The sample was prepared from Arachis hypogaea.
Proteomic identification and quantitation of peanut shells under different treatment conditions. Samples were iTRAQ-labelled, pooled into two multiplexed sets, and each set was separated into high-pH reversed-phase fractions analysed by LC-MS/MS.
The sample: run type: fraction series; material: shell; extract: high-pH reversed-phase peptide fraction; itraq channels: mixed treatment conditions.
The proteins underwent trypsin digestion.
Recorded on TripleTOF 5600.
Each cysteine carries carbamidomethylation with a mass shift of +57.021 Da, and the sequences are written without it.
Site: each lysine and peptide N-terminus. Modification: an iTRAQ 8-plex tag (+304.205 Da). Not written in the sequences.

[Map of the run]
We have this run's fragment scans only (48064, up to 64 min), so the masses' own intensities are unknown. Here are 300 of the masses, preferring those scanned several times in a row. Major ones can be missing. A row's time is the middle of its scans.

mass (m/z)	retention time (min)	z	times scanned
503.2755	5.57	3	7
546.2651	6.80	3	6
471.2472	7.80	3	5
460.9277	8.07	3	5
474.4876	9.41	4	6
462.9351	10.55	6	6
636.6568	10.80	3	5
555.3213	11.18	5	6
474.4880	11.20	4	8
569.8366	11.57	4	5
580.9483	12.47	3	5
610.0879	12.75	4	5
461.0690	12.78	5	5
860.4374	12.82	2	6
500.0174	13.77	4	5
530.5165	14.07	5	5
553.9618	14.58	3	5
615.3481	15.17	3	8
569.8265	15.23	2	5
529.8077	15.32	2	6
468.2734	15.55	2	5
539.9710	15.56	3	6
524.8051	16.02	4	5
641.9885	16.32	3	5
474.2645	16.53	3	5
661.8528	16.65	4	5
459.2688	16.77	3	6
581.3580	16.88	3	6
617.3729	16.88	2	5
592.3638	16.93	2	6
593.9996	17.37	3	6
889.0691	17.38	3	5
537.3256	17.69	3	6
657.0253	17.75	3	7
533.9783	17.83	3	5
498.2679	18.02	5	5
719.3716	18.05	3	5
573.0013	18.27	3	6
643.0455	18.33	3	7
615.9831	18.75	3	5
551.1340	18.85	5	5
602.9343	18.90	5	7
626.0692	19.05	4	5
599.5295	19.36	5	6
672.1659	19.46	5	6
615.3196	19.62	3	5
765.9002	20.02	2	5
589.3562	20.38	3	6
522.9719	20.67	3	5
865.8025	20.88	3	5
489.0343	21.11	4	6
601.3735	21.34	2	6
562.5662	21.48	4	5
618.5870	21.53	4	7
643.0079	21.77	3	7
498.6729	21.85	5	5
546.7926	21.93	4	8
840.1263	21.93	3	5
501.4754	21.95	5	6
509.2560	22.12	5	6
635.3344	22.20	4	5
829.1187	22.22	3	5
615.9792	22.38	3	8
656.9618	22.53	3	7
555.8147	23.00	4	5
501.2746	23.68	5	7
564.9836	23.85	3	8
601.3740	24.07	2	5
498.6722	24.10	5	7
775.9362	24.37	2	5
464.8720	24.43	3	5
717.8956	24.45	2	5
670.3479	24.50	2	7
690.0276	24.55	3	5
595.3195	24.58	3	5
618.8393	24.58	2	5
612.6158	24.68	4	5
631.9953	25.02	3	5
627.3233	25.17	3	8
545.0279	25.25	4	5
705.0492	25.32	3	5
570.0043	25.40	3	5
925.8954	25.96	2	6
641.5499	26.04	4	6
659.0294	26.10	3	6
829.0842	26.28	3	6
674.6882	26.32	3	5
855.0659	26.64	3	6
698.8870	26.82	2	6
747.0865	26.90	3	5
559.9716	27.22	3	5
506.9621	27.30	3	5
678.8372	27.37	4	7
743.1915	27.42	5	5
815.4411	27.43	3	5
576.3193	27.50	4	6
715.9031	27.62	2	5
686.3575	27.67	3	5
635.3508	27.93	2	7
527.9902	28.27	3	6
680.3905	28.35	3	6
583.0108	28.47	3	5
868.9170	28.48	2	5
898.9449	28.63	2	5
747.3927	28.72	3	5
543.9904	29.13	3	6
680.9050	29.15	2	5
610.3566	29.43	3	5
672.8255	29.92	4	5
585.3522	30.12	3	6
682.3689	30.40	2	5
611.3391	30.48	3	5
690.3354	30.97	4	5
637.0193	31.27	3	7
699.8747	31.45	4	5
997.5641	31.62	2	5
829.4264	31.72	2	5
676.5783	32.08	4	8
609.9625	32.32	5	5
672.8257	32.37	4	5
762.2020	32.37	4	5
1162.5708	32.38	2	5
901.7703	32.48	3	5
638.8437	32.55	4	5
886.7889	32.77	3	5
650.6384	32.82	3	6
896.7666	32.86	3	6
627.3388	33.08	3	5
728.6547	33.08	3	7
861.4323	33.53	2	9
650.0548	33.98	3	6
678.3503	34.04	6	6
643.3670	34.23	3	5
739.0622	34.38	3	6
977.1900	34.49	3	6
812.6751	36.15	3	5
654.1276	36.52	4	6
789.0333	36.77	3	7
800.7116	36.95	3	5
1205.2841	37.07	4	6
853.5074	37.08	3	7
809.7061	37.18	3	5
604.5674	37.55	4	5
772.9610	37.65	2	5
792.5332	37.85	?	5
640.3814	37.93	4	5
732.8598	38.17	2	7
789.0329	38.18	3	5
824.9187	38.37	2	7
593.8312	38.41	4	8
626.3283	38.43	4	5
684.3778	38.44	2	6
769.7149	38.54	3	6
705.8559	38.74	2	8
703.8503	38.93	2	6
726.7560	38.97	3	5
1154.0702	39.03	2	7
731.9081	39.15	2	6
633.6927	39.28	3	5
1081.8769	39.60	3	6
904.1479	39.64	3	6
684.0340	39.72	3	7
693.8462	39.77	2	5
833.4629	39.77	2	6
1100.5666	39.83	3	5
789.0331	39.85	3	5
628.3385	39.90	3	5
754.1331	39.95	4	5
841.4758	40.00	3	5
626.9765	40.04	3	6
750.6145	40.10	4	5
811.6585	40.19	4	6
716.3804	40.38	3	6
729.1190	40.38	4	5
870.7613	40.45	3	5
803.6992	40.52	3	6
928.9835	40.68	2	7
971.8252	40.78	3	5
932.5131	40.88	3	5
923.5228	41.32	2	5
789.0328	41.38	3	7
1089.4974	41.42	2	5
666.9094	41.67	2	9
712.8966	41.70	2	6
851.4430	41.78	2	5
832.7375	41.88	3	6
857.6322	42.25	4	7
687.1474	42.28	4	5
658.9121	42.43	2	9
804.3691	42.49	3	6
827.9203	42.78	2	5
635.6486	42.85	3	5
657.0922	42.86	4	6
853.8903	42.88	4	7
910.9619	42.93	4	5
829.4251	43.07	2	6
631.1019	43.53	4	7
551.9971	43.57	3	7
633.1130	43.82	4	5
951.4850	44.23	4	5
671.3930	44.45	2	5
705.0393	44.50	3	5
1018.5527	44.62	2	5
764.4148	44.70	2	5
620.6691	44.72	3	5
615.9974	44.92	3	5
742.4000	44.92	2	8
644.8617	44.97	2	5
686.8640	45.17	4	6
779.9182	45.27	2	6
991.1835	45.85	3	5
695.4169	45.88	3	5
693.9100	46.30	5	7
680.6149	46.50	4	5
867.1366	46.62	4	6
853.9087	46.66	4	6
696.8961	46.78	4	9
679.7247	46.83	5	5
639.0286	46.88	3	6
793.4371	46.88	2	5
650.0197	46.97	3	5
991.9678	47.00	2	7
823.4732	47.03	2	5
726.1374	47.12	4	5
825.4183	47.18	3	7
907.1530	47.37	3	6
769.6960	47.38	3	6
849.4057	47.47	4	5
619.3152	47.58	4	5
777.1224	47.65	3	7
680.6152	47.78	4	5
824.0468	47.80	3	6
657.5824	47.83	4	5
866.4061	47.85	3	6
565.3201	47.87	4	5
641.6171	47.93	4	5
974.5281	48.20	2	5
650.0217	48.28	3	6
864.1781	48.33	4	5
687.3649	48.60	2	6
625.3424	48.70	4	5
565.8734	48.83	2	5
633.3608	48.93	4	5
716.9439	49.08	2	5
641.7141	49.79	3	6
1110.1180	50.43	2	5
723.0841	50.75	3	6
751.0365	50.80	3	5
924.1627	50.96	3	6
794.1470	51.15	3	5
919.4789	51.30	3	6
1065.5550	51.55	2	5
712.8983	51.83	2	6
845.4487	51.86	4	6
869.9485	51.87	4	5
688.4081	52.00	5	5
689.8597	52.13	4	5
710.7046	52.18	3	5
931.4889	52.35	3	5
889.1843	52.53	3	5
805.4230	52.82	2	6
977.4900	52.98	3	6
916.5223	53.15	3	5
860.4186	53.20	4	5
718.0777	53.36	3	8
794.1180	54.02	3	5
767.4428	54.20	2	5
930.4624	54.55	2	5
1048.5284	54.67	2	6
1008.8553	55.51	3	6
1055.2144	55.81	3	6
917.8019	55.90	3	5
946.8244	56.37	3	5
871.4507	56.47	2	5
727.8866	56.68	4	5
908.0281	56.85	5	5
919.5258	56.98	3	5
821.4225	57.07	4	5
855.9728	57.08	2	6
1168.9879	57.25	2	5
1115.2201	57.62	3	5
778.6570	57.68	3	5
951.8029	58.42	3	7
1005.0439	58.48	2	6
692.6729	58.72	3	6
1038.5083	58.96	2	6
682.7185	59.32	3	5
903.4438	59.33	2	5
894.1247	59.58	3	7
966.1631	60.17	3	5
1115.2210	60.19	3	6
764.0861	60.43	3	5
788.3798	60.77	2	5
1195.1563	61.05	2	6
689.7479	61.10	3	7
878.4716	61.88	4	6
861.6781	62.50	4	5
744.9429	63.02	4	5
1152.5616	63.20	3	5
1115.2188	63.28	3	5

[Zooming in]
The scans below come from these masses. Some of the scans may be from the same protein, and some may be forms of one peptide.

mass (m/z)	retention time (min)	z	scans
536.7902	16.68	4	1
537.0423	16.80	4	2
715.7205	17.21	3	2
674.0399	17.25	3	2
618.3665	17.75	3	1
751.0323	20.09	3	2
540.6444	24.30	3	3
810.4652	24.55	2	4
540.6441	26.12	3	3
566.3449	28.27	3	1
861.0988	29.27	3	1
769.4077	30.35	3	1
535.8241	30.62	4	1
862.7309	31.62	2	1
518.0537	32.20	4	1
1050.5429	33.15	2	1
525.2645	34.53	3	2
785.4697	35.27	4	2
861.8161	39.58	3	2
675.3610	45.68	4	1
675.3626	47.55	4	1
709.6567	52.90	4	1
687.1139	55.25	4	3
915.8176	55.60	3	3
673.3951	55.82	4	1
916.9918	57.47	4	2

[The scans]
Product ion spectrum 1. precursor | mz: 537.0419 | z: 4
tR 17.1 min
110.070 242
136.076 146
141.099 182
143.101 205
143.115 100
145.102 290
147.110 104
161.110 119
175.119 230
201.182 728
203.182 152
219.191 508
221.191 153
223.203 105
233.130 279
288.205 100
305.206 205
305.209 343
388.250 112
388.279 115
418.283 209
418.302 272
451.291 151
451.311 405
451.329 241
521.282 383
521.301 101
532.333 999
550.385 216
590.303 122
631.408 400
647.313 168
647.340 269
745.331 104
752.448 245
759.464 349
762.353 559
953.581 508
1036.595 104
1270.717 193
Peak labels: 175.12 [y1], 288.21 [y2], 590.30 [y5], 647.34 [y6], 762.35 [y7], 521.28 [b2], 953.58 [b3], 1270.72 [b6], 745.33 [y7-NH3], 136.08 [imm Y], 305.21 [whole tag]
Likeliest peptide: TDKPYGIN[+0.9840]GGMNLR, probability 0.85; or anything else, probability 0.15
Source protein: Photosystem II 10 kDa polypeptide, chloroplastic (Q2PXN6)

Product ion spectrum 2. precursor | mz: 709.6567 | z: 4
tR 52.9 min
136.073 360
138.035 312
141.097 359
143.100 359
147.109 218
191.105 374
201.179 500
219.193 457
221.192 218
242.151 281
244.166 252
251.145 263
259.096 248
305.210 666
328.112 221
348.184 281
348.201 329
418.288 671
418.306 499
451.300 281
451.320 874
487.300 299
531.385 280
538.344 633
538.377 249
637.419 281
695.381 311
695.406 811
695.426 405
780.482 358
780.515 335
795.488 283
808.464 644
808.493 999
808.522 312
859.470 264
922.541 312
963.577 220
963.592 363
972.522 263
Peak labels: 451.32 [y1], 538.34 [y2], 637.42 [y3], 795.49 [y5], 963.58 [y7], 695.41 [b4], 808.49 [b5], 136.07 [imm Y]
Likeliest peptide: LYGGLPPPSTLDMLIPASAVSK, probability 0.90
Source protein: K Homology domain-containing protein (Ahy_B03g061881, A0A444ZSE7)

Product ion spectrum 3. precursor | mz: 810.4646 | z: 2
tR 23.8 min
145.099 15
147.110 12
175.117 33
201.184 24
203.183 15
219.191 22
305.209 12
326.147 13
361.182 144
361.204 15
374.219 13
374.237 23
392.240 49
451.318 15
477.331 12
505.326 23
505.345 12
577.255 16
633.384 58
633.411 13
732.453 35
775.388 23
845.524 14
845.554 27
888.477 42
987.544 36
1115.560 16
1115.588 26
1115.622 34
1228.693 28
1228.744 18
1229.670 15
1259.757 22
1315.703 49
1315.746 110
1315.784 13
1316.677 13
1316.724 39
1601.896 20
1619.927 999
Peak labels: 175.12 [y1], 361.18 [y3], 577.26 [y5], 775.39 [y7], 888.48 [y8], 987.54 [y9], 1115.62 [y10], 1228.69 [y11], 392.24 [b1], 505.33 [b2], 633.38 [b3], 732.45 [b4], 845.55 [b5], 1259.76 [b9], 477.33 [a2], 1619.93 [precursor], 305.21 [whole tag]
Likeliest peptide: SIQVIVVTDGER, probability 0.99
Source protein: Malic enzyme (Ahy_A05g023259, A0A445D2W2)

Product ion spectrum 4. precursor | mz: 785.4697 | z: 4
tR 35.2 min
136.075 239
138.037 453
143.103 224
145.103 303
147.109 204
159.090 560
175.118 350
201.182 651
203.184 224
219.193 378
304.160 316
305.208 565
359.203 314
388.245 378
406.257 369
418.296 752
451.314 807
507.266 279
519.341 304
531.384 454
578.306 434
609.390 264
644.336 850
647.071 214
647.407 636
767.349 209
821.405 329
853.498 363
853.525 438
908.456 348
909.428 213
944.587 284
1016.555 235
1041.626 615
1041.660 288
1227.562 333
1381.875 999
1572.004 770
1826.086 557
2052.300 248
Peak labels: 175.12 [y1], 359.20 [y3], 644.34 [y6], 1016.56 [y10], 1381.88 [b4], 609.39 [b8+++], 647.07 [b9+++], 2052.30 [b10], 136.08 [imm Y]
Likeliest peptide: KKPDPAIYLLAASTLGVEPSR, probability 0.90
Source protein: CBBY-like protein (Ahy_A03g014005, A0A445DWP8)

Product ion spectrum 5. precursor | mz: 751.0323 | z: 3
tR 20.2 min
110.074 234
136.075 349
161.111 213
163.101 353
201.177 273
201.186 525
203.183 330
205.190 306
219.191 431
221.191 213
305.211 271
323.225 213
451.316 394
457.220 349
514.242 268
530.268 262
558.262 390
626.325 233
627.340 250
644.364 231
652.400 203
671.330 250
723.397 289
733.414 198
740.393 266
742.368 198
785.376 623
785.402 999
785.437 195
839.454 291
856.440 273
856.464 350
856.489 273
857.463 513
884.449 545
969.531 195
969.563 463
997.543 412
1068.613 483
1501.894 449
Peak labels: -
Likeliest peptide: unknown

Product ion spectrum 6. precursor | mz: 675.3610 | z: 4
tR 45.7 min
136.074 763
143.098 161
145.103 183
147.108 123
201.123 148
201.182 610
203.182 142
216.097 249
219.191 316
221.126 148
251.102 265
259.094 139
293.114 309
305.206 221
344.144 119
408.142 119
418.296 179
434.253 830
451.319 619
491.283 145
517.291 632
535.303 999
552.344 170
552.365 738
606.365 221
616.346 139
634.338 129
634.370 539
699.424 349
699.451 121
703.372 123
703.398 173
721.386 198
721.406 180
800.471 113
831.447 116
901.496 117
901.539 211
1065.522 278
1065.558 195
Peak labels: 451.32 [y1], 552.37 [y2], 699.42 [y3], 800.47 [y4], 901.54 [y5], 434.25 [b1], 535.30 [b2], 634.37 [b3], 721.41 [b4], 1065.52 [b7], 517.29 [b2-H2O], 703.40 [b4-H2O], 831.45 [b5-H2O], 606.37 [a3], 201.12 [int TV], 216.10 [int SQ], 293.11 [int YE], 344.14 [int EVD], 408.14 [int DYE], 136.07 [imm Y]
Likeliest peptide: ETVSQTDYEVDLITTFTK, probability 0.99
Source protein: Thylakoid lumenal 29 kDa protein, chloroplastic (Ahy_B07g086175, A0A444Y967)

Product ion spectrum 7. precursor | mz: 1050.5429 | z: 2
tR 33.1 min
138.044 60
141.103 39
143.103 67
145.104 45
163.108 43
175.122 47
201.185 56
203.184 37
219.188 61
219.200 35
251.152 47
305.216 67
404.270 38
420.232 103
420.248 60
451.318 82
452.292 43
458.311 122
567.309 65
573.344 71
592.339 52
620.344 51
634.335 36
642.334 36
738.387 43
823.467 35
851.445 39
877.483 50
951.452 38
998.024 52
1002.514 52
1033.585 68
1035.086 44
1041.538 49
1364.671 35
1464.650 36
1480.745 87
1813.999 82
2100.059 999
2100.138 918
Peak labels: 175.12 [y1], 1480.75 [y16], 620.34 [b3], 1041.54 [precursor-H2O++]
Likeliest peptide: TDVSALGSYTPSVAAGSGR, probability 0.45; or M[+15.9949]DEENALELLQRYR, probability 0.05; or anything else, probability 0.50
More than one sequence is compatible with the scan.
Source protein: RNA-binding protein (Ahy_B01g051411, A0A445ALP5), if the peptide is right

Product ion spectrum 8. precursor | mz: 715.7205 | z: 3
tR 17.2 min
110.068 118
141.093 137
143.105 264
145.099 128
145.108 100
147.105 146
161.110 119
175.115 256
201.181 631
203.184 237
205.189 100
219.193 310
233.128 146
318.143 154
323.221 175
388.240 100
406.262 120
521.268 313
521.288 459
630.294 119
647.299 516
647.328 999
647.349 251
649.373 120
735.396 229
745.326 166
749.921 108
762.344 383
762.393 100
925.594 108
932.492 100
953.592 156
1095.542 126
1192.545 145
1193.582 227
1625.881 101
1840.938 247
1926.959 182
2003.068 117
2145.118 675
Same neutral mass as scan 1, in a different charge state and at about the same time. The peaks in common include that scan's b2, b3, y6 and y7.
Peak labels: 647.33 [y6], 762.34 [y7], 1095.54 [y10], 406.26 [b1], 521.29 [b2], 953.59 [b3], 749.92 [b8++], 630.29 [y6-NH3], 745.33 [y7-NH3], 1840.94 [b12-NH3], 925.59 [a3], 318.14 [int PYG]
Likeliest peptide: TDKPYGIN[+0.9840]GGMNLR, probability 0.85; or anything else, probability 0.15
Source protein: Photosystem II 10 kDa polypeptide, chloroplastic (Q2PXN6)

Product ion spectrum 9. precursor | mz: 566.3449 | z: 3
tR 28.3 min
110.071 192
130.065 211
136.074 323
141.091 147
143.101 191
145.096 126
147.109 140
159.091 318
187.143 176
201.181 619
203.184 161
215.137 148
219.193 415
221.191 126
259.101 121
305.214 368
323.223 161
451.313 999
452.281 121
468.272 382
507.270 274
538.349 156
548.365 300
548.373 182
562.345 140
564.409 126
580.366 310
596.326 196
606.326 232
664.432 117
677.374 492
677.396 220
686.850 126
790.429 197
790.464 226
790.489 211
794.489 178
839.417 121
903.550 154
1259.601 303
Peak labels: 451.31 [y1], 580.37 [y2], 794.49 [y4], 507.27 [b2], 677.37 [b4], 790.46 [b5], 903.55 [b6], 562.35 [y2-H2O], 305.21 [whole tag]
Likeliest peptide: SDVALLTLEK, probability 0.99
Source protein: Kinesin motor domain-containing protein (Ahy_A03g011180, A0A445DPX7)

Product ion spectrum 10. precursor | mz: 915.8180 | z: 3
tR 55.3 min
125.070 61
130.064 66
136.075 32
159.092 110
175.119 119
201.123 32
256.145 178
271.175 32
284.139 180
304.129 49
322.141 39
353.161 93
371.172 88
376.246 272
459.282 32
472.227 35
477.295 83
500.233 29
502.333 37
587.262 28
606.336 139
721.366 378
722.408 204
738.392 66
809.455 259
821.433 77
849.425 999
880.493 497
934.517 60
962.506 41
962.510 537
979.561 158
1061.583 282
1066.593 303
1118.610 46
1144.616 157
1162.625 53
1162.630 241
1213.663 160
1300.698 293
Peak labels: 175.12 [y1], 502.33 [y4], 722.41 [y6], 809.46 [y7], 880.49 [y8], 979.56 [y9], 1066.59 [y10], 1213.66 [y11], 1300.70 [y12], 376.25 [b1], 477.30 [b2], 606.34 [b3], 721.37 [b4], 849.43 [b5], 962.51 [b6], 1061.58 [b7], 1162.63 [b8], 271.18 [y2-NH3], 459.28 [b2-H2O], 1144.62 [b8-H2O], 821.43 [a5], 934.52 [a6], 201.12 [int VT], 256.15 [int PW-CO], 284.14 [int PW], 304.13 [int SFS-H2O], 322.14 [int SFS], 353.16 [int PWS-H2O], 371.17 [int PWS], 136.08 [imm Y], 159.09 [imm W]
Likeliest peptide: ATEDQLVTPWSFSVASGYTLLR, probability 0.99
Source protein: Malic enzyme (Ahy_A05g023259, A0A445D2W2)

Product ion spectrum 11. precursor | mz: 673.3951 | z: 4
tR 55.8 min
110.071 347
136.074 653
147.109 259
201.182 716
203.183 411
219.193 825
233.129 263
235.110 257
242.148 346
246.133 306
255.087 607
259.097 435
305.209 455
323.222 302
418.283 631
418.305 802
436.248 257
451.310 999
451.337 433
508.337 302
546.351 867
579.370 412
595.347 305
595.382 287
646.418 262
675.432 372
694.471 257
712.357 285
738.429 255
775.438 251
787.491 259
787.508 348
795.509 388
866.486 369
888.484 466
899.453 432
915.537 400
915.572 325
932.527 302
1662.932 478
Peak labels: 451.31 [y1], 508.34 [y2], 595.38 [y3], 775.44 [y11++], 1662.93 [y12], 418.31 [b1], 546.35 [b2], 787.49 [b4], 915.57 [b5], 915.54 [y6-NH3], 646.42 [a3], 110.07 [imm H], 305.21 [whole tag]
Likeliest peptide: LQQLQIIDFELLHTVSGK, probability 0.99
Source protein: E3 UFM1-protein ligase 1 homolog (Ahy_B03g068445, A0A445A9Q6)

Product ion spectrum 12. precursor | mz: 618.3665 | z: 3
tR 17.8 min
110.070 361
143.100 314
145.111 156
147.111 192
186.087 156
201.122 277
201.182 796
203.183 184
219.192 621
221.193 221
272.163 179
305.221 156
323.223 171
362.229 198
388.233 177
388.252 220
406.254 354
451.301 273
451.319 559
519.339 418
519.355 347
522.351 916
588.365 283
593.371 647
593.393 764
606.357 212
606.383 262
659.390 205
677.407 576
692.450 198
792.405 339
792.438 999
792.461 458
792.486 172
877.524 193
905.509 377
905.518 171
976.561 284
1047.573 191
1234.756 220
Peak labels: 451.32 [y1], 522.35 [y2], 593.39 [y3], 692.45 [y4], 877.52 [y6], 406.25 [b1], 519.34 [b2], 606.38 [b3], 677.41 [b4], 792.44 [b5], 905.52 [b6], 976.56 [b7], 1047.57 [b8], 588.37 [b3-H2O], 659.39 [b4-H2O], 186.09 [int AN], 201.12 [int IS]
Likeliest peptide: TISAN[+0.9840]IAANVAAK, probability 0.99
Source protein: Malic enzyme (Ahy_A05g023259, A0A445D2W2)

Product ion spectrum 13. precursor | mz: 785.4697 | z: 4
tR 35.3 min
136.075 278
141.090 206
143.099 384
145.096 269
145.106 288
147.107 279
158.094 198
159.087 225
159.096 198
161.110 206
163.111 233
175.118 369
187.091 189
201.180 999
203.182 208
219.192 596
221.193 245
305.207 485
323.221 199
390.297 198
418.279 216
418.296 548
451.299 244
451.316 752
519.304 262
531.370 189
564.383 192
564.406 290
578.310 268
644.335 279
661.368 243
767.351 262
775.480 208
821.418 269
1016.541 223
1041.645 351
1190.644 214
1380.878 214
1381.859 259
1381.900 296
Same precursor as scan 4 and at about the same time. Recurring here: that scan's b4, y1, y6 and y10.
Peak labels: 175.12 [y1], 644.34 [y6], 1016.54 [y10], 1381.90 [b4], 775.48 [b6++], 158.09 [y1-NH3], 1381.86 [b18-H2O++], 136.08 [imm Y]
Likeliest peptide: KKPDPAIYLLAASTLGVEPSR, probability 0.90
Source protein: CBBY-like protein (Ahy_A03g014005, A0A445DWP8)

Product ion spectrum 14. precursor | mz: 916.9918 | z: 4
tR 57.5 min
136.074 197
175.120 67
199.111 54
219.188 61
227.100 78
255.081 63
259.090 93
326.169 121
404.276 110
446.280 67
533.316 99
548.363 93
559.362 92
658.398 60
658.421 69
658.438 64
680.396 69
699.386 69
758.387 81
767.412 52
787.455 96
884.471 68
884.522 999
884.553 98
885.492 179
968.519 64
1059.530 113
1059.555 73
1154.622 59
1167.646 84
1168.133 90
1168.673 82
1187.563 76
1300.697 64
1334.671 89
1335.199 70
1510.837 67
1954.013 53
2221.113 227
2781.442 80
Peak labels: 175.12 [y1], 446.28 [y4], 559.36 [y5], 658.42 [y6], 787.46 [y7], 884.52 [y8], 1168.67 [y11], 404.28 [b1], 533.32 [b2], 680.40 [b3], 767.41 [b4], 1059.53 [b6], 1300.70 [b8], 2221.11 [b16], 1334.67 [b20++], 2781.44 [b21], 1154.62 [b7-H2O], 326.17 [int PEV], 136.07 [imm Y]
Likeliest peptide: VEFSYELQILNLSHNEIYGNIPEVLTAVR, probability 0.99
Source protein: Leucine-rich repeat-containing N-terminal plant-type domain-containing protein (Ahy_B03g062142, A0A444ZT36)

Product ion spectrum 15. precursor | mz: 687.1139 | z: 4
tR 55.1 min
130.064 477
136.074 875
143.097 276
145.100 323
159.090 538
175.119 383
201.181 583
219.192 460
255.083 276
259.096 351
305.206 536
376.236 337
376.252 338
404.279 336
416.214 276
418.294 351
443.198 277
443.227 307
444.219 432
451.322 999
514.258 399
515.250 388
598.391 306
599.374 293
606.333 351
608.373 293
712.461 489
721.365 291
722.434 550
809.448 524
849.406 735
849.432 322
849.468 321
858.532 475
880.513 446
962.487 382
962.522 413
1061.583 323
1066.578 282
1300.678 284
The same neutral mass as scan 10, in a different charge state and at about the same time. Recurring here: that scan's b4, b5, b6, b7, y1, y7, y10 and y12.
Peak labels: 175.12 [y1], 722.43 [y6], 809.45 [y7], 1066.58 [y10], 1300.68 [y12], 376.25 [b1], 606.33 [b3], 721.37 [b4], 849.43 [b5], 962.52 [b6], 1061.58 [b7], 136.07 [imm Y], 159.09 [imm W]
Likeliest peptide: ATEDQLVTPWSFSVASGYTLLR, probability 0.99
Source protein: Malic enzyme (Ahy_A05g023259, A0A445D2W2)

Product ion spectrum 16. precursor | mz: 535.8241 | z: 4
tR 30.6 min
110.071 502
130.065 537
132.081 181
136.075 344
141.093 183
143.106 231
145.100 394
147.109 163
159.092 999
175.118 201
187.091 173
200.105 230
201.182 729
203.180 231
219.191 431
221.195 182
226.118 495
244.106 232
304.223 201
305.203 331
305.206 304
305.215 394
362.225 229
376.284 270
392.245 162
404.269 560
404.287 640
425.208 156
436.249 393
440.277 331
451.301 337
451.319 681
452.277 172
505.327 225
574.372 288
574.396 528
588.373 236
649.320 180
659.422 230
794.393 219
Peak labels: 451.32 [y1], 588.37 [y2], 659.42 [y3], 362.23 [y7+++], 404.29 [b1], 574.40 [b3], 376.28 [a1], 110.07 [imm H], 159.09 [imm W], 305.22 [whole tag]
Likeliest peptide: VIGWAPQAQILAHK, probability 0.90
Source protein: Glycosyltransferase (Ahy_A07g030998, A0A445C2J7)

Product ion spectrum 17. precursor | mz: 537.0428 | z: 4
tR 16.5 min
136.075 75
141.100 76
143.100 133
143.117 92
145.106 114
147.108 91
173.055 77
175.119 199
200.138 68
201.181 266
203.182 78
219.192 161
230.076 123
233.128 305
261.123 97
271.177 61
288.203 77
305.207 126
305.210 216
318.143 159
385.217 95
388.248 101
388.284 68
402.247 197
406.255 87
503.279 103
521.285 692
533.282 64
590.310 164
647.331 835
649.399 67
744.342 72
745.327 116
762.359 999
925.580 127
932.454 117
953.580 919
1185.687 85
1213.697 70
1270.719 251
Same neutral mass as scan 8, in a different charge state. Recurring here: that scan's b1, b2, b3, y6 and y7.
Peak labels: 175.12 [y1], 288.20 [y2], 402.25 [y3], 533.28 [y4], 590.31 [y5], 647.33 [y6], 762.36 [y7], 932.45 [y9], 406.26 [b1], 521.29 [b2], 953.58 [b3], 1213.70 [b5], 1270.72 [b6], 271.18 [y2-NH3], 385.22 [y3-NH3], 745.33 [y7-NH3], 503.28 [b2-H2O], 925.58 [a3], 173.06 [int N[+0.9840]G], 230.08 [int N[+0.9840]GG], 233.13 [int PY-CO], 261.12 [int PY], 318.14 [int PYG], 136.08 [imm Y], 305.21 [whole tag]
Likeliest peptide: TDKPYGIN[+0.9840]GGMNLR, probability 0.99
Source protein: Photosystem II 10 kDa polypeptide, chloroplastic (Q2PXN6)

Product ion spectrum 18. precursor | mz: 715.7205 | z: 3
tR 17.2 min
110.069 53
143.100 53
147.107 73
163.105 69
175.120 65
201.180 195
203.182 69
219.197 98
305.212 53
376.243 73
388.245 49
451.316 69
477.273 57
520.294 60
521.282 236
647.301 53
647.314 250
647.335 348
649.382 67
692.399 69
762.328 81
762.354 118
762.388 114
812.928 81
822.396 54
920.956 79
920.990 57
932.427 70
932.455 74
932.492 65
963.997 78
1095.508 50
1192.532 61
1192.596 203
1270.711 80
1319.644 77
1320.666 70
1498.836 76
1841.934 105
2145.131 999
The same precursor as scan 8 and at about the same time. Recurring here: that scan's b2, y6 and y7.
Peak labels: 175.12 [y1], 647.34 [y6], 762.35 [y7], 932.46 [y9], 1095.51 [y10], 1192.60 [y11], 812.93 [y12++], 521.28 [b2], 1270.71 [b6], 692.40 [b7++], 1498.84 [b8], 920.96 [b12-NH3++], 2145.13 [precursor], 305.21 [whole tag]
Likeliest peptide: TDKPYGIN[+0.9840]GGMNLR, probability 0.99
Source protein: Photosystem II 10 kDa polypeptide, chloroplastic (Q2PXN6)

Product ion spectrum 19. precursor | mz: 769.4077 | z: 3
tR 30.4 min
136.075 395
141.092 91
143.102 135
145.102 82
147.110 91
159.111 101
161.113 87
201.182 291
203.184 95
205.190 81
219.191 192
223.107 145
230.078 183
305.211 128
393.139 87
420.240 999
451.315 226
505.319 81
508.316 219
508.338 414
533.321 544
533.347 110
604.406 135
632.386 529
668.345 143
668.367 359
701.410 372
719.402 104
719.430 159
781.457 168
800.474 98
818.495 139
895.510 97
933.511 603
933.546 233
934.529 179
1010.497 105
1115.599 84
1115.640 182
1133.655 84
Peak labels: 451.32 [y1], 508.34 [y2], 668.37 [y3], 781.46 [y4], 895.51 [y5], 420.24 [b1], 533.32 [b2], 632.39 [b3], 719.43 [b4], 818.50 [b5], 933.51 [b6], 1133.66 [b8], 701.41 [b4-H2O], 800.47 [b5-H2O], 1115.64 [b8-H2O], 604.41 [a3], 230.08 [int N[+0.9840]N], 393.14 [int YN[+0.9840]N], 136.08 [imm Y], 305.21 [whole tag]
Likeliest peptide: DLVSVDLSYN[+0.9840]NLCGK, probability 0.60; or DLVSVDLSYNN[+0.9840]LCGK, probability 0.20; or DLVSVDLSYNNLCGK as its M+1 isotope, probability 0.15
Source protein: Leucine-rich repeat-containing N-terminal plant-type domain-containing protein (Ahy_B03g062142, A0A444ZT36)

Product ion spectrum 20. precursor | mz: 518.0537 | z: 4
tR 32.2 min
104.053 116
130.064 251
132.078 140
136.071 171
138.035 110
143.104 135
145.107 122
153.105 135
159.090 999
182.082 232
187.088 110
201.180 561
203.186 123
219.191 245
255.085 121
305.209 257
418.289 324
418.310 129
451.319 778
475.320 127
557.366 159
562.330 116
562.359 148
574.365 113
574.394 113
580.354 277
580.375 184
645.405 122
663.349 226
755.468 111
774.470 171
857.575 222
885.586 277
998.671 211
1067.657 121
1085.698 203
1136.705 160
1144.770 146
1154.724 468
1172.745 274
Peak labels: 451.32 [y1], 580.35 [y2], 418.29 [b1], 574.39 [b2], 885.59 [b5], 998.67 [b6], 1085.70 [b7], 1172.75 [b8], 562.36 [y2-H2O], 557.37 [b2-NH3], 755.47 [b4-NH3], 1154.72 [b8-H2O], 104.05 [imm M], 159.09 [imm W]
Likeliest peptide: LRPTIISSWMEK, probability 0.99
Source protein: E3 UFM1-protein ligase 1 homolog (Ahy_B03g068445, A0A445A9Q6)

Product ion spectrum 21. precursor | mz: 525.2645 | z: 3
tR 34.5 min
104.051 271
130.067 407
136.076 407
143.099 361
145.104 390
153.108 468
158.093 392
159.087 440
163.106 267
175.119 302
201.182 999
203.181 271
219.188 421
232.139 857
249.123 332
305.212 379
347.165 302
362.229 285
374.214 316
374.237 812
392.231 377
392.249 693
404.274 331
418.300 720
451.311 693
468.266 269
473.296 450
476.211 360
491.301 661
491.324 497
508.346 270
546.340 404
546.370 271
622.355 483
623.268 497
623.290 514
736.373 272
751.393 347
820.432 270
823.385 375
Peak labels: 175.12 [y1], 232.14 [y2], 347.17 [y3], 476.21 [y4], 623.27 [y5], 736.37 [y6], 823.39 [y7], 392.25 [b1], 622.36 [b3], 751.39 [b4], 158.09 [y1-NH3], 473.30 [b2-H2O], 820.43 [b5-H2O], 104.05 [imm M], 305.21 [whole tag]
Likeliest peptide: SVMESLFEDGR, probability 0.99
Source protein: Pentatricopeptide repeat-containing protein (Ahy_B09g096424, A0A444XKH5)

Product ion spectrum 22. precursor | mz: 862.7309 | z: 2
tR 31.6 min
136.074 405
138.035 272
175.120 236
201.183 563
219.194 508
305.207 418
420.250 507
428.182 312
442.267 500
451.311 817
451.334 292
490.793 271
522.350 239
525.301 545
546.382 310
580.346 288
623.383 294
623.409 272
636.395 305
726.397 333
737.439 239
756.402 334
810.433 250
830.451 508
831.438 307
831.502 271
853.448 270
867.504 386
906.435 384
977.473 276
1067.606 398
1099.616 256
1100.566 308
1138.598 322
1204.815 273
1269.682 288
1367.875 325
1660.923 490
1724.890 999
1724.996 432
Peak labels: -
Likeliest peptide: no reliable match

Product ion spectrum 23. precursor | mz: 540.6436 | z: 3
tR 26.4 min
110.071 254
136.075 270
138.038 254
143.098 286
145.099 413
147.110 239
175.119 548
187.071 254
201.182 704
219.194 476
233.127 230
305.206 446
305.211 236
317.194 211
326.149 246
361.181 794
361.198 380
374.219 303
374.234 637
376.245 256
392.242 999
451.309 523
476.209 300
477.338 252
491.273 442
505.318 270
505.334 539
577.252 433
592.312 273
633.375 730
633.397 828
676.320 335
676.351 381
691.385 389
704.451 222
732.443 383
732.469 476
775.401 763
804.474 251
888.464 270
Same neutral mass as scan 3, at another charge, but 3 min later. The peaks in common include scan 3's b2, b3, b4, y1, y3, y5, y7 and y8.
Peak labels: 175.12 [y1], 361.18 [y3], 476.21 [y4], 577.25 [y5], 676.32 [y6], 775.40 [y7], 888.46 [y8], 392.24 [b1], 505.33 [b2], 633.40 [b3], 732.44 [b4], 477.34 [a2], 305.21 [whole tag]
Likeliest peptide: SIQVIVVTDGER, probability 0.99
Source protein: Malic enzyme (Ahy_A05g023259, A0A445D2W2)

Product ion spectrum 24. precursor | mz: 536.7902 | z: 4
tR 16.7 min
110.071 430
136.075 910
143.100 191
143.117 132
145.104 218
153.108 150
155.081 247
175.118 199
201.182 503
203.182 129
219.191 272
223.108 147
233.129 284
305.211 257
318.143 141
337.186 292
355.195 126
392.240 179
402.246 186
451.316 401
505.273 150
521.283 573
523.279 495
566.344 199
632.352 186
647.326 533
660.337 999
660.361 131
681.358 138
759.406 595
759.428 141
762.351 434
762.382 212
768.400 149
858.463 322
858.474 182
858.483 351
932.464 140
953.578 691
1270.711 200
Compared with scan 1, the neutral mass is about 1.01 Da lighter. Recurring here: scan 1's b2, b3, b6, y1 and y6.
Peak labels: 175.12 [y1], 402.25 [y3], 647.33 [y6], 521.28 [b2], 953.58 [b3], 1270.71 [b6], 318.14 [int PYG], 136.08 [imm Y], 305.21 [whole tag]
Likeliest peptide: TDKPYGINGGMNLR, probability 0.90
Source protein: Photosystem II 10 kDa polypeptide, chloroplastic (Q2PXN6)

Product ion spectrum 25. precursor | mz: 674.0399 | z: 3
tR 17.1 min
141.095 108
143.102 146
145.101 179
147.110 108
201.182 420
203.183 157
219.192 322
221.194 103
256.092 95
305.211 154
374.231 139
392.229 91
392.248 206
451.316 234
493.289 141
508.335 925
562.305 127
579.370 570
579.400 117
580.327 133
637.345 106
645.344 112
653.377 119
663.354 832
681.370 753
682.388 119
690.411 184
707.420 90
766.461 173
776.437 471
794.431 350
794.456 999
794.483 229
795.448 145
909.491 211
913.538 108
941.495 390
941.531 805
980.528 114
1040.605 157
Peak labels: 451.32 [y1], 508.34 [y2], 579.37 [y3], 909.49 [y6], 980.53 [y7], 392.25 [b1], 493.29 [b2], 580.33 [b3], 681.37 [b4], 794.46 [b5], 941.53 [b6], 1040.61 [b7], 690.41 [y4-NH3], 562.31 [b3-H2O], 663.35 [b4-H2O], 776.44 [b5-H2O], 653.38 [a4], 766.46 [a5], 305.21 [whole tag]
Likeliest peptide: STSTLFVASDQAGK, probability 0.99
Source protein: DUF3700 domain-containing protein (Ahy_A04g021262, A0A445DK59)

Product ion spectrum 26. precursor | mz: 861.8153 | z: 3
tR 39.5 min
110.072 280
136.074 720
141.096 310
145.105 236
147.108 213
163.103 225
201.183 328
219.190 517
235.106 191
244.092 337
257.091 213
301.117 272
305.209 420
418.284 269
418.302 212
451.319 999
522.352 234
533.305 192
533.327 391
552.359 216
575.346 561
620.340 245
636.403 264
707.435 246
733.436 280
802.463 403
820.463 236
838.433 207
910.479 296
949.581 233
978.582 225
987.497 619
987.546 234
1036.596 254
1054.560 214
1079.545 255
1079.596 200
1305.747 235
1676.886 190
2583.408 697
Peak labels: 451.32 [y1], 978.58 [y7], 1305.75 [b10], 1676.89 [b13], 110.07 [imm H], 136.07 [imm Y]
Likeliest peptide: AGPISYADLIHYAAQSAVK, probability 0.60; or anything else, probability 0.40
Source protein: Thylakoid lumenal 29 kDa protein, chloroplastic (Ahy_B07g086175, A0A444Y967), if the peptide is right

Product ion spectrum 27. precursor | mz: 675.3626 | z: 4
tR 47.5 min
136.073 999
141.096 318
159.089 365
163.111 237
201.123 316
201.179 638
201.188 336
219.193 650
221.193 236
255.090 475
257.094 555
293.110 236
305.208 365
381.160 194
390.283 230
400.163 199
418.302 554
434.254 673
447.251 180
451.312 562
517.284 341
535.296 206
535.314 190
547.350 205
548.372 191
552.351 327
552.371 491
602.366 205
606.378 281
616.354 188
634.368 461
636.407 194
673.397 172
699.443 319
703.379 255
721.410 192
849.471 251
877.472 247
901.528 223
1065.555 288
The same precursor as scan 6, but 2 min later. Recurring here: scan 6's b1, b2, b3, b4, y1, y2 and y5.
Peak labels: 451.31 [y1], 552.37 [y2], 699.44 [y3], 901.53 [y5], 434.25 [b1], 535.30 [b2], 634.37 [b3], 721.41 [b4], 849.47 [b5], 1065.56 [b7], 517.28 [b2-H2O], 616.35 [b3-H2O], 703.38 [b4-H2O], 606.38 [a3]
Likeliest peptide: ETVSQTDYEVDLITTFTK, probability 0.99
Source protein: Thylakoid lumenal 29 kDa protein, chloroplastic (Ahy_B07g086175, A0A444Y967)

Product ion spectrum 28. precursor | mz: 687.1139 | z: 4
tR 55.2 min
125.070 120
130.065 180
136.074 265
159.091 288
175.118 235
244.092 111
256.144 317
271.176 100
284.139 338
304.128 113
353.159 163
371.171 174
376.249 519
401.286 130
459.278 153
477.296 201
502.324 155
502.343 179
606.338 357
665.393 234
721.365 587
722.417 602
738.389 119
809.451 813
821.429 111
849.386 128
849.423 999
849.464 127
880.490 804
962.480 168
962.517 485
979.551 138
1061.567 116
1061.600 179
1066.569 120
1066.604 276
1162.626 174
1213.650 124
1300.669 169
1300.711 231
Same precursor as scan 15 and at about the same time. The peaks in common include scan 15's b4, b5, b6, b7, y1, y6, y7 and y12.
Peak labels: 175.12 [y1], 401.29 [y3], 502.34 [y4], 665.39 [y5], 722.42 [y6], 809.45 [y7], 880.49 [y8], 979.55 [y9], 1066.60 [y10], 1213.65 [y11], 1300.67 [y12], 376.25 [b1], 477.30 [b2], 606.34 [b3], 721.37 [b4], 849.42 [b5], 962.52 [b6], 1061.57 [b7], 1162.63 [b8], 271.18 [y2-NH3], 459.28 [b2-H2O], 821.43 [a5], 244.09 [int DQ], 256.14 [int PW-CO], 284.14 [int PW], 353.16 [int PWS-H2O], 371.17 [int PWS], 136.07 [imm Y], 159.09 [imm W]
Likeliest peptide: ATEDQLVTPWSFSVASGYTLLR, probability 0.99
Source protein: Malic enzyme (Ahy_A05g023259, A0A445D2W2)

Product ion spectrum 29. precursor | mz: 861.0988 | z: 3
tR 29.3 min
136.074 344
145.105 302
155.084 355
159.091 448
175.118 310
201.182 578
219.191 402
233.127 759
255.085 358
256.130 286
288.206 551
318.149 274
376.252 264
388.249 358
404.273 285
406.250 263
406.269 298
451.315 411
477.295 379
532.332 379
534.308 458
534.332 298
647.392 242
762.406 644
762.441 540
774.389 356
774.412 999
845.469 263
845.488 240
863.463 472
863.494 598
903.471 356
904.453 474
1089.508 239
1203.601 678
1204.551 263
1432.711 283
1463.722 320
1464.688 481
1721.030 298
Peak labels: 175.12 [y1], 288.21 [y2], 774.41 [y7], 903.47 [y8], 477.30 [b2], 647.39 [b4], 762.44 [b5], 863.46 [b6], 845.47 [b6-H2O], 256.13 [int TPG], 136.07 [imm Y], 159.09 [imm W]
Likeliest peptide: TAGLDTPGTPYGGWEGSNVELR, probability 0.90
Source protein: Alpha-L-arabinofuranosidase B arabinose-binding domain-containing protein (Ahy_B03g068278, A0A445A9K8)

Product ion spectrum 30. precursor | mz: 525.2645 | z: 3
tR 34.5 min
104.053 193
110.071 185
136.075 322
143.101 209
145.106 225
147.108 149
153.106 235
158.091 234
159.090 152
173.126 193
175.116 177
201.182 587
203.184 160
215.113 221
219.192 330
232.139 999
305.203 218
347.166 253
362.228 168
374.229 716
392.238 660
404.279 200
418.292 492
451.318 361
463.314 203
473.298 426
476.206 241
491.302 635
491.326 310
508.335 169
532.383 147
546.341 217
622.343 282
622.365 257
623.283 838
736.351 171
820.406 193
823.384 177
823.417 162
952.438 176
Same precursor as scan 21 and at about the same time. The peaks in common include scan 21's b3, y1, y2, y3, y4, y5 and y7.
Peak labels: 175.12 [y1], 232.14 [y2], 347.17 [y3], 476.21 [y4], 623.28 [y5], 736.35 [y6], 823.38 [y7], 952.44 [y8], 392.24 [b1], 491.30 [b2], 622.34 [b3], 158.09 [y1-NH3], 215.11 [y2-NH3], 473.30 [b2-H2O], 820.41 [b5-H2O], 463.31 [a2], 104.05 [imm M]
Likeliest peptide: SVMESLFEDGR, probability 0.99
Source protein: Pentatricopeptide repeat-containing protein (Ahy_B09g096424, A0A444XKH5)

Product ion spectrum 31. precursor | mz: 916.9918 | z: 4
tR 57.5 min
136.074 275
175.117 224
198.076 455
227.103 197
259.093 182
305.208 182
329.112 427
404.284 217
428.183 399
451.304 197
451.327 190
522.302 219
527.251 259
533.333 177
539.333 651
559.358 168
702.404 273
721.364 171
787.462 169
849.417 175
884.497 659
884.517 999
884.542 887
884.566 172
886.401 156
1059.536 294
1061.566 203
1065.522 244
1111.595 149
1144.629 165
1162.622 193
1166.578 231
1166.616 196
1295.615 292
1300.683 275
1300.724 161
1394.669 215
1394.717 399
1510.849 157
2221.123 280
The same precursor as scan 14 and at about the same time. Shared peaks include that scan's b1, b6, b8, b16, y1, y5, y7 and y8.
Peak labels: 175.12 [y1], 559.36 [y5], 787.46 [y7], 884.52 [y8], 404.28 [b1], 533.33 [b2], 1059.54 [b6], 1300.68 [b8], 2221.12 [b16], 1061.57 [y19-NH3++], 136.07 [imm Y]
Likeliest peptide: VEFSYELQILNLSHNEIYGNIPEVLTAVR, probability 0.90
Source protein: Leucine-rich repeat-containing N-terminal plant-type domain-containing protein (Ahy_B03g062142, A0A444ZT36)

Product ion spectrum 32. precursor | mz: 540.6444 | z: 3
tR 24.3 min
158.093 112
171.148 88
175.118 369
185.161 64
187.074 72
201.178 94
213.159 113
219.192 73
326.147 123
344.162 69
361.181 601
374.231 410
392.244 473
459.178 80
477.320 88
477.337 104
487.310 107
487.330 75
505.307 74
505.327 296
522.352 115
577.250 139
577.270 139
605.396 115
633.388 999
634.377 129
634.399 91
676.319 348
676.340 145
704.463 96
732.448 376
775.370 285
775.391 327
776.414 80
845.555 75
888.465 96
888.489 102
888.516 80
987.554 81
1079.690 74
The same precursor as scan 23, but 2 min earlier. The peaks in common include that scan's b2, b3, b4, y1, y3, y5, y6 and y7.
Peak labels: 175.12 [y1], 361.18 [y3], 577.25 [y5], 676.32 [y6], 775.39 [y7], 888.49 [y8], 987.55 [y9], 392.24 [b1], 505.33 [b2], 633.39 [b3], 732.45 [b4], 845.56 [b5], 158.09 [y1-NH3], 344.16 [y3-NH3], 459.18 [y4-NH3], 487.31 [b2-H2O], 477.34 [a2], 605.40 [a3], 704.46 [a4], 213.16 [int VI]
Likeliest peptide: SIQVIVVTDGER, probability 0.99
Source protein: Malic enzyme (Ahy_A05g023259, A0A445D2W2)

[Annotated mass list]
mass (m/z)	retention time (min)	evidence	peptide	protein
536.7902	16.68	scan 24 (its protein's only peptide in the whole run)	TDKPYGINGGMNLR	Photosystem II 10 kDa polypeptide, chloroplastic (Q2PXN6) (rests on one peptide)
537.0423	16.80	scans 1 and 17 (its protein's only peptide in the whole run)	TDKPYGIN[+0.9840]GGMNLR	Photosystem II 10 kDa polypeptide, chloroplastic (Q2PXN6) (rests on one peptide)
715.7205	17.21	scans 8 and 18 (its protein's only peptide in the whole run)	TDKPYGIN[+0.9840]GGMNLR	Photosystem II 10 kDa polypeptide, chloroplastic (Q2PXN6) (rests on one peptide)
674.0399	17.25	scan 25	STSTLFVASDQAGK	DUF3700 domain-containing protein (A0A445DK59)
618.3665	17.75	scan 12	TISAN[+0.9840]IAANVAAK	Malic enzyme (A0A445D2W2)
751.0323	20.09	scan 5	no label	-
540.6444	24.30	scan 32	SIQVIVVTDGER	Malic enzyme (A0A445D2W2)
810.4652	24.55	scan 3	SIQVIVVTDGER	Malic enzyme (A0A445D2W2)
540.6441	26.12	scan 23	SIQVIVVTDGER	Malic enzyme (A0A445D2W2)
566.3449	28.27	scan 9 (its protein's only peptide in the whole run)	SDVALLTLEK	Kinesin motor domain-containing protein (A0A445DPX7) (rests on one peptide)
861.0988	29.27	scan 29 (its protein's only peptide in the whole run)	TAGLDTPGTPYGGWEGSNVELR	Alpha-L-arabinofuranosidase B arabinose-binding domain-containing protein (A0A445A9K8) (rests on one peptide)
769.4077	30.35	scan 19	DLVSVDLSYN[+0.9840]NLCGK (modification uncertain)	Leucine-rich repeat-containing N-terminal plant-type domain-containing protein (A0A444ZT36)
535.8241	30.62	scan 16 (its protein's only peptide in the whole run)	VIGWAPQAQILAHK	Glycosyltransferase (A0A445C2J7) (rests on one peptide)
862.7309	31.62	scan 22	no label	-
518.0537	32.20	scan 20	LRPTIISSWMEK	E3 UFM1-protein ligase 1 homolog (A0A445A9Q6)
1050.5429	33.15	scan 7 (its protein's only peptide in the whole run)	TDVSALGSYTPSVAAGSGR (only a guess)	RNA-binding protein (A0A445ALP5), if the peptide is right (rests on one peptide)
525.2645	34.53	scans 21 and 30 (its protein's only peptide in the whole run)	SVMESLFEDGR	Pentatricopeptide repeat-containing protein (A0A444XKH5) (rests on one peptide)
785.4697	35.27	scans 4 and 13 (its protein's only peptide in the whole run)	KKPDPAIYLLAASTLGVEPSR	CBBY-like protein (A0A445DWP8) (rests on one peptide)
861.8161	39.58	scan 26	AGPISYADLIHYAAQSAVK (uncertain)	Thylakoid lumenal 29 kDa protein, chloroplastic (A0A444Y967), if the peptide is right
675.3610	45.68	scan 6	ETVSQTDYEVDLITTFTK	Thylakoid lumenal 29 kDa protein, chloroplastic (A0A444Y967)
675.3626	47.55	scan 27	ETVSQTDYEVDLITTFTK	Thylakoid lumenal 29 kDa protein, chloroplastic (A0A444Y967)
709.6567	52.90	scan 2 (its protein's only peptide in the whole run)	LYGGLPPPSTLDMLIPASAVSK	K Homology domain-containing protein (A0A444ZSE7) (rests on one peptide)
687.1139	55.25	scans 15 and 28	ATEDQLVTPWSFSVASGYTLLR	Malic enzyme (A0A445D2W2)
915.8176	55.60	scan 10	ATEDQLVTPWSFSVASGYTLLR	Malic enzyme (A0A445D2W2)
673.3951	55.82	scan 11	LQQLQIIDFELLHTVSGK	E3 UFM1-protein ligase 1 homolog (A0A445A9Q6)
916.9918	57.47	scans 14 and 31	VEFSYELQILNLSHNEIYGNIPEVLTAVR	Leucine-rich repeat-containing N-terminal plant-type domain-containing protein (A0A444ZT36)

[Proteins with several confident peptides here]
- Scans 3, 10, 12, 15, 23, 28 and 32: 3 peptides of Malic enzyme (Ahy_A05g023259, A0A445D2W2). These scans cover residues 36-57, 196-207 and 561-573 of its 606 residues.
- Scans 11 and 20: 2 peptides of E3 UFM1-protein ligase 1 homolog (Ahy_B03g068445, A0A445A9Q6). These scans cover residues 36-53 and 559-570 of its 856 residues.
- Scans 14, 19 and 31: 2 peptides of Leucine-rich repeat-containing N-terminal plant-type domain-containing protein (Ahy_B03g062142, A0A444ZT36). These scans cover residues 264-307 of its 341 residues.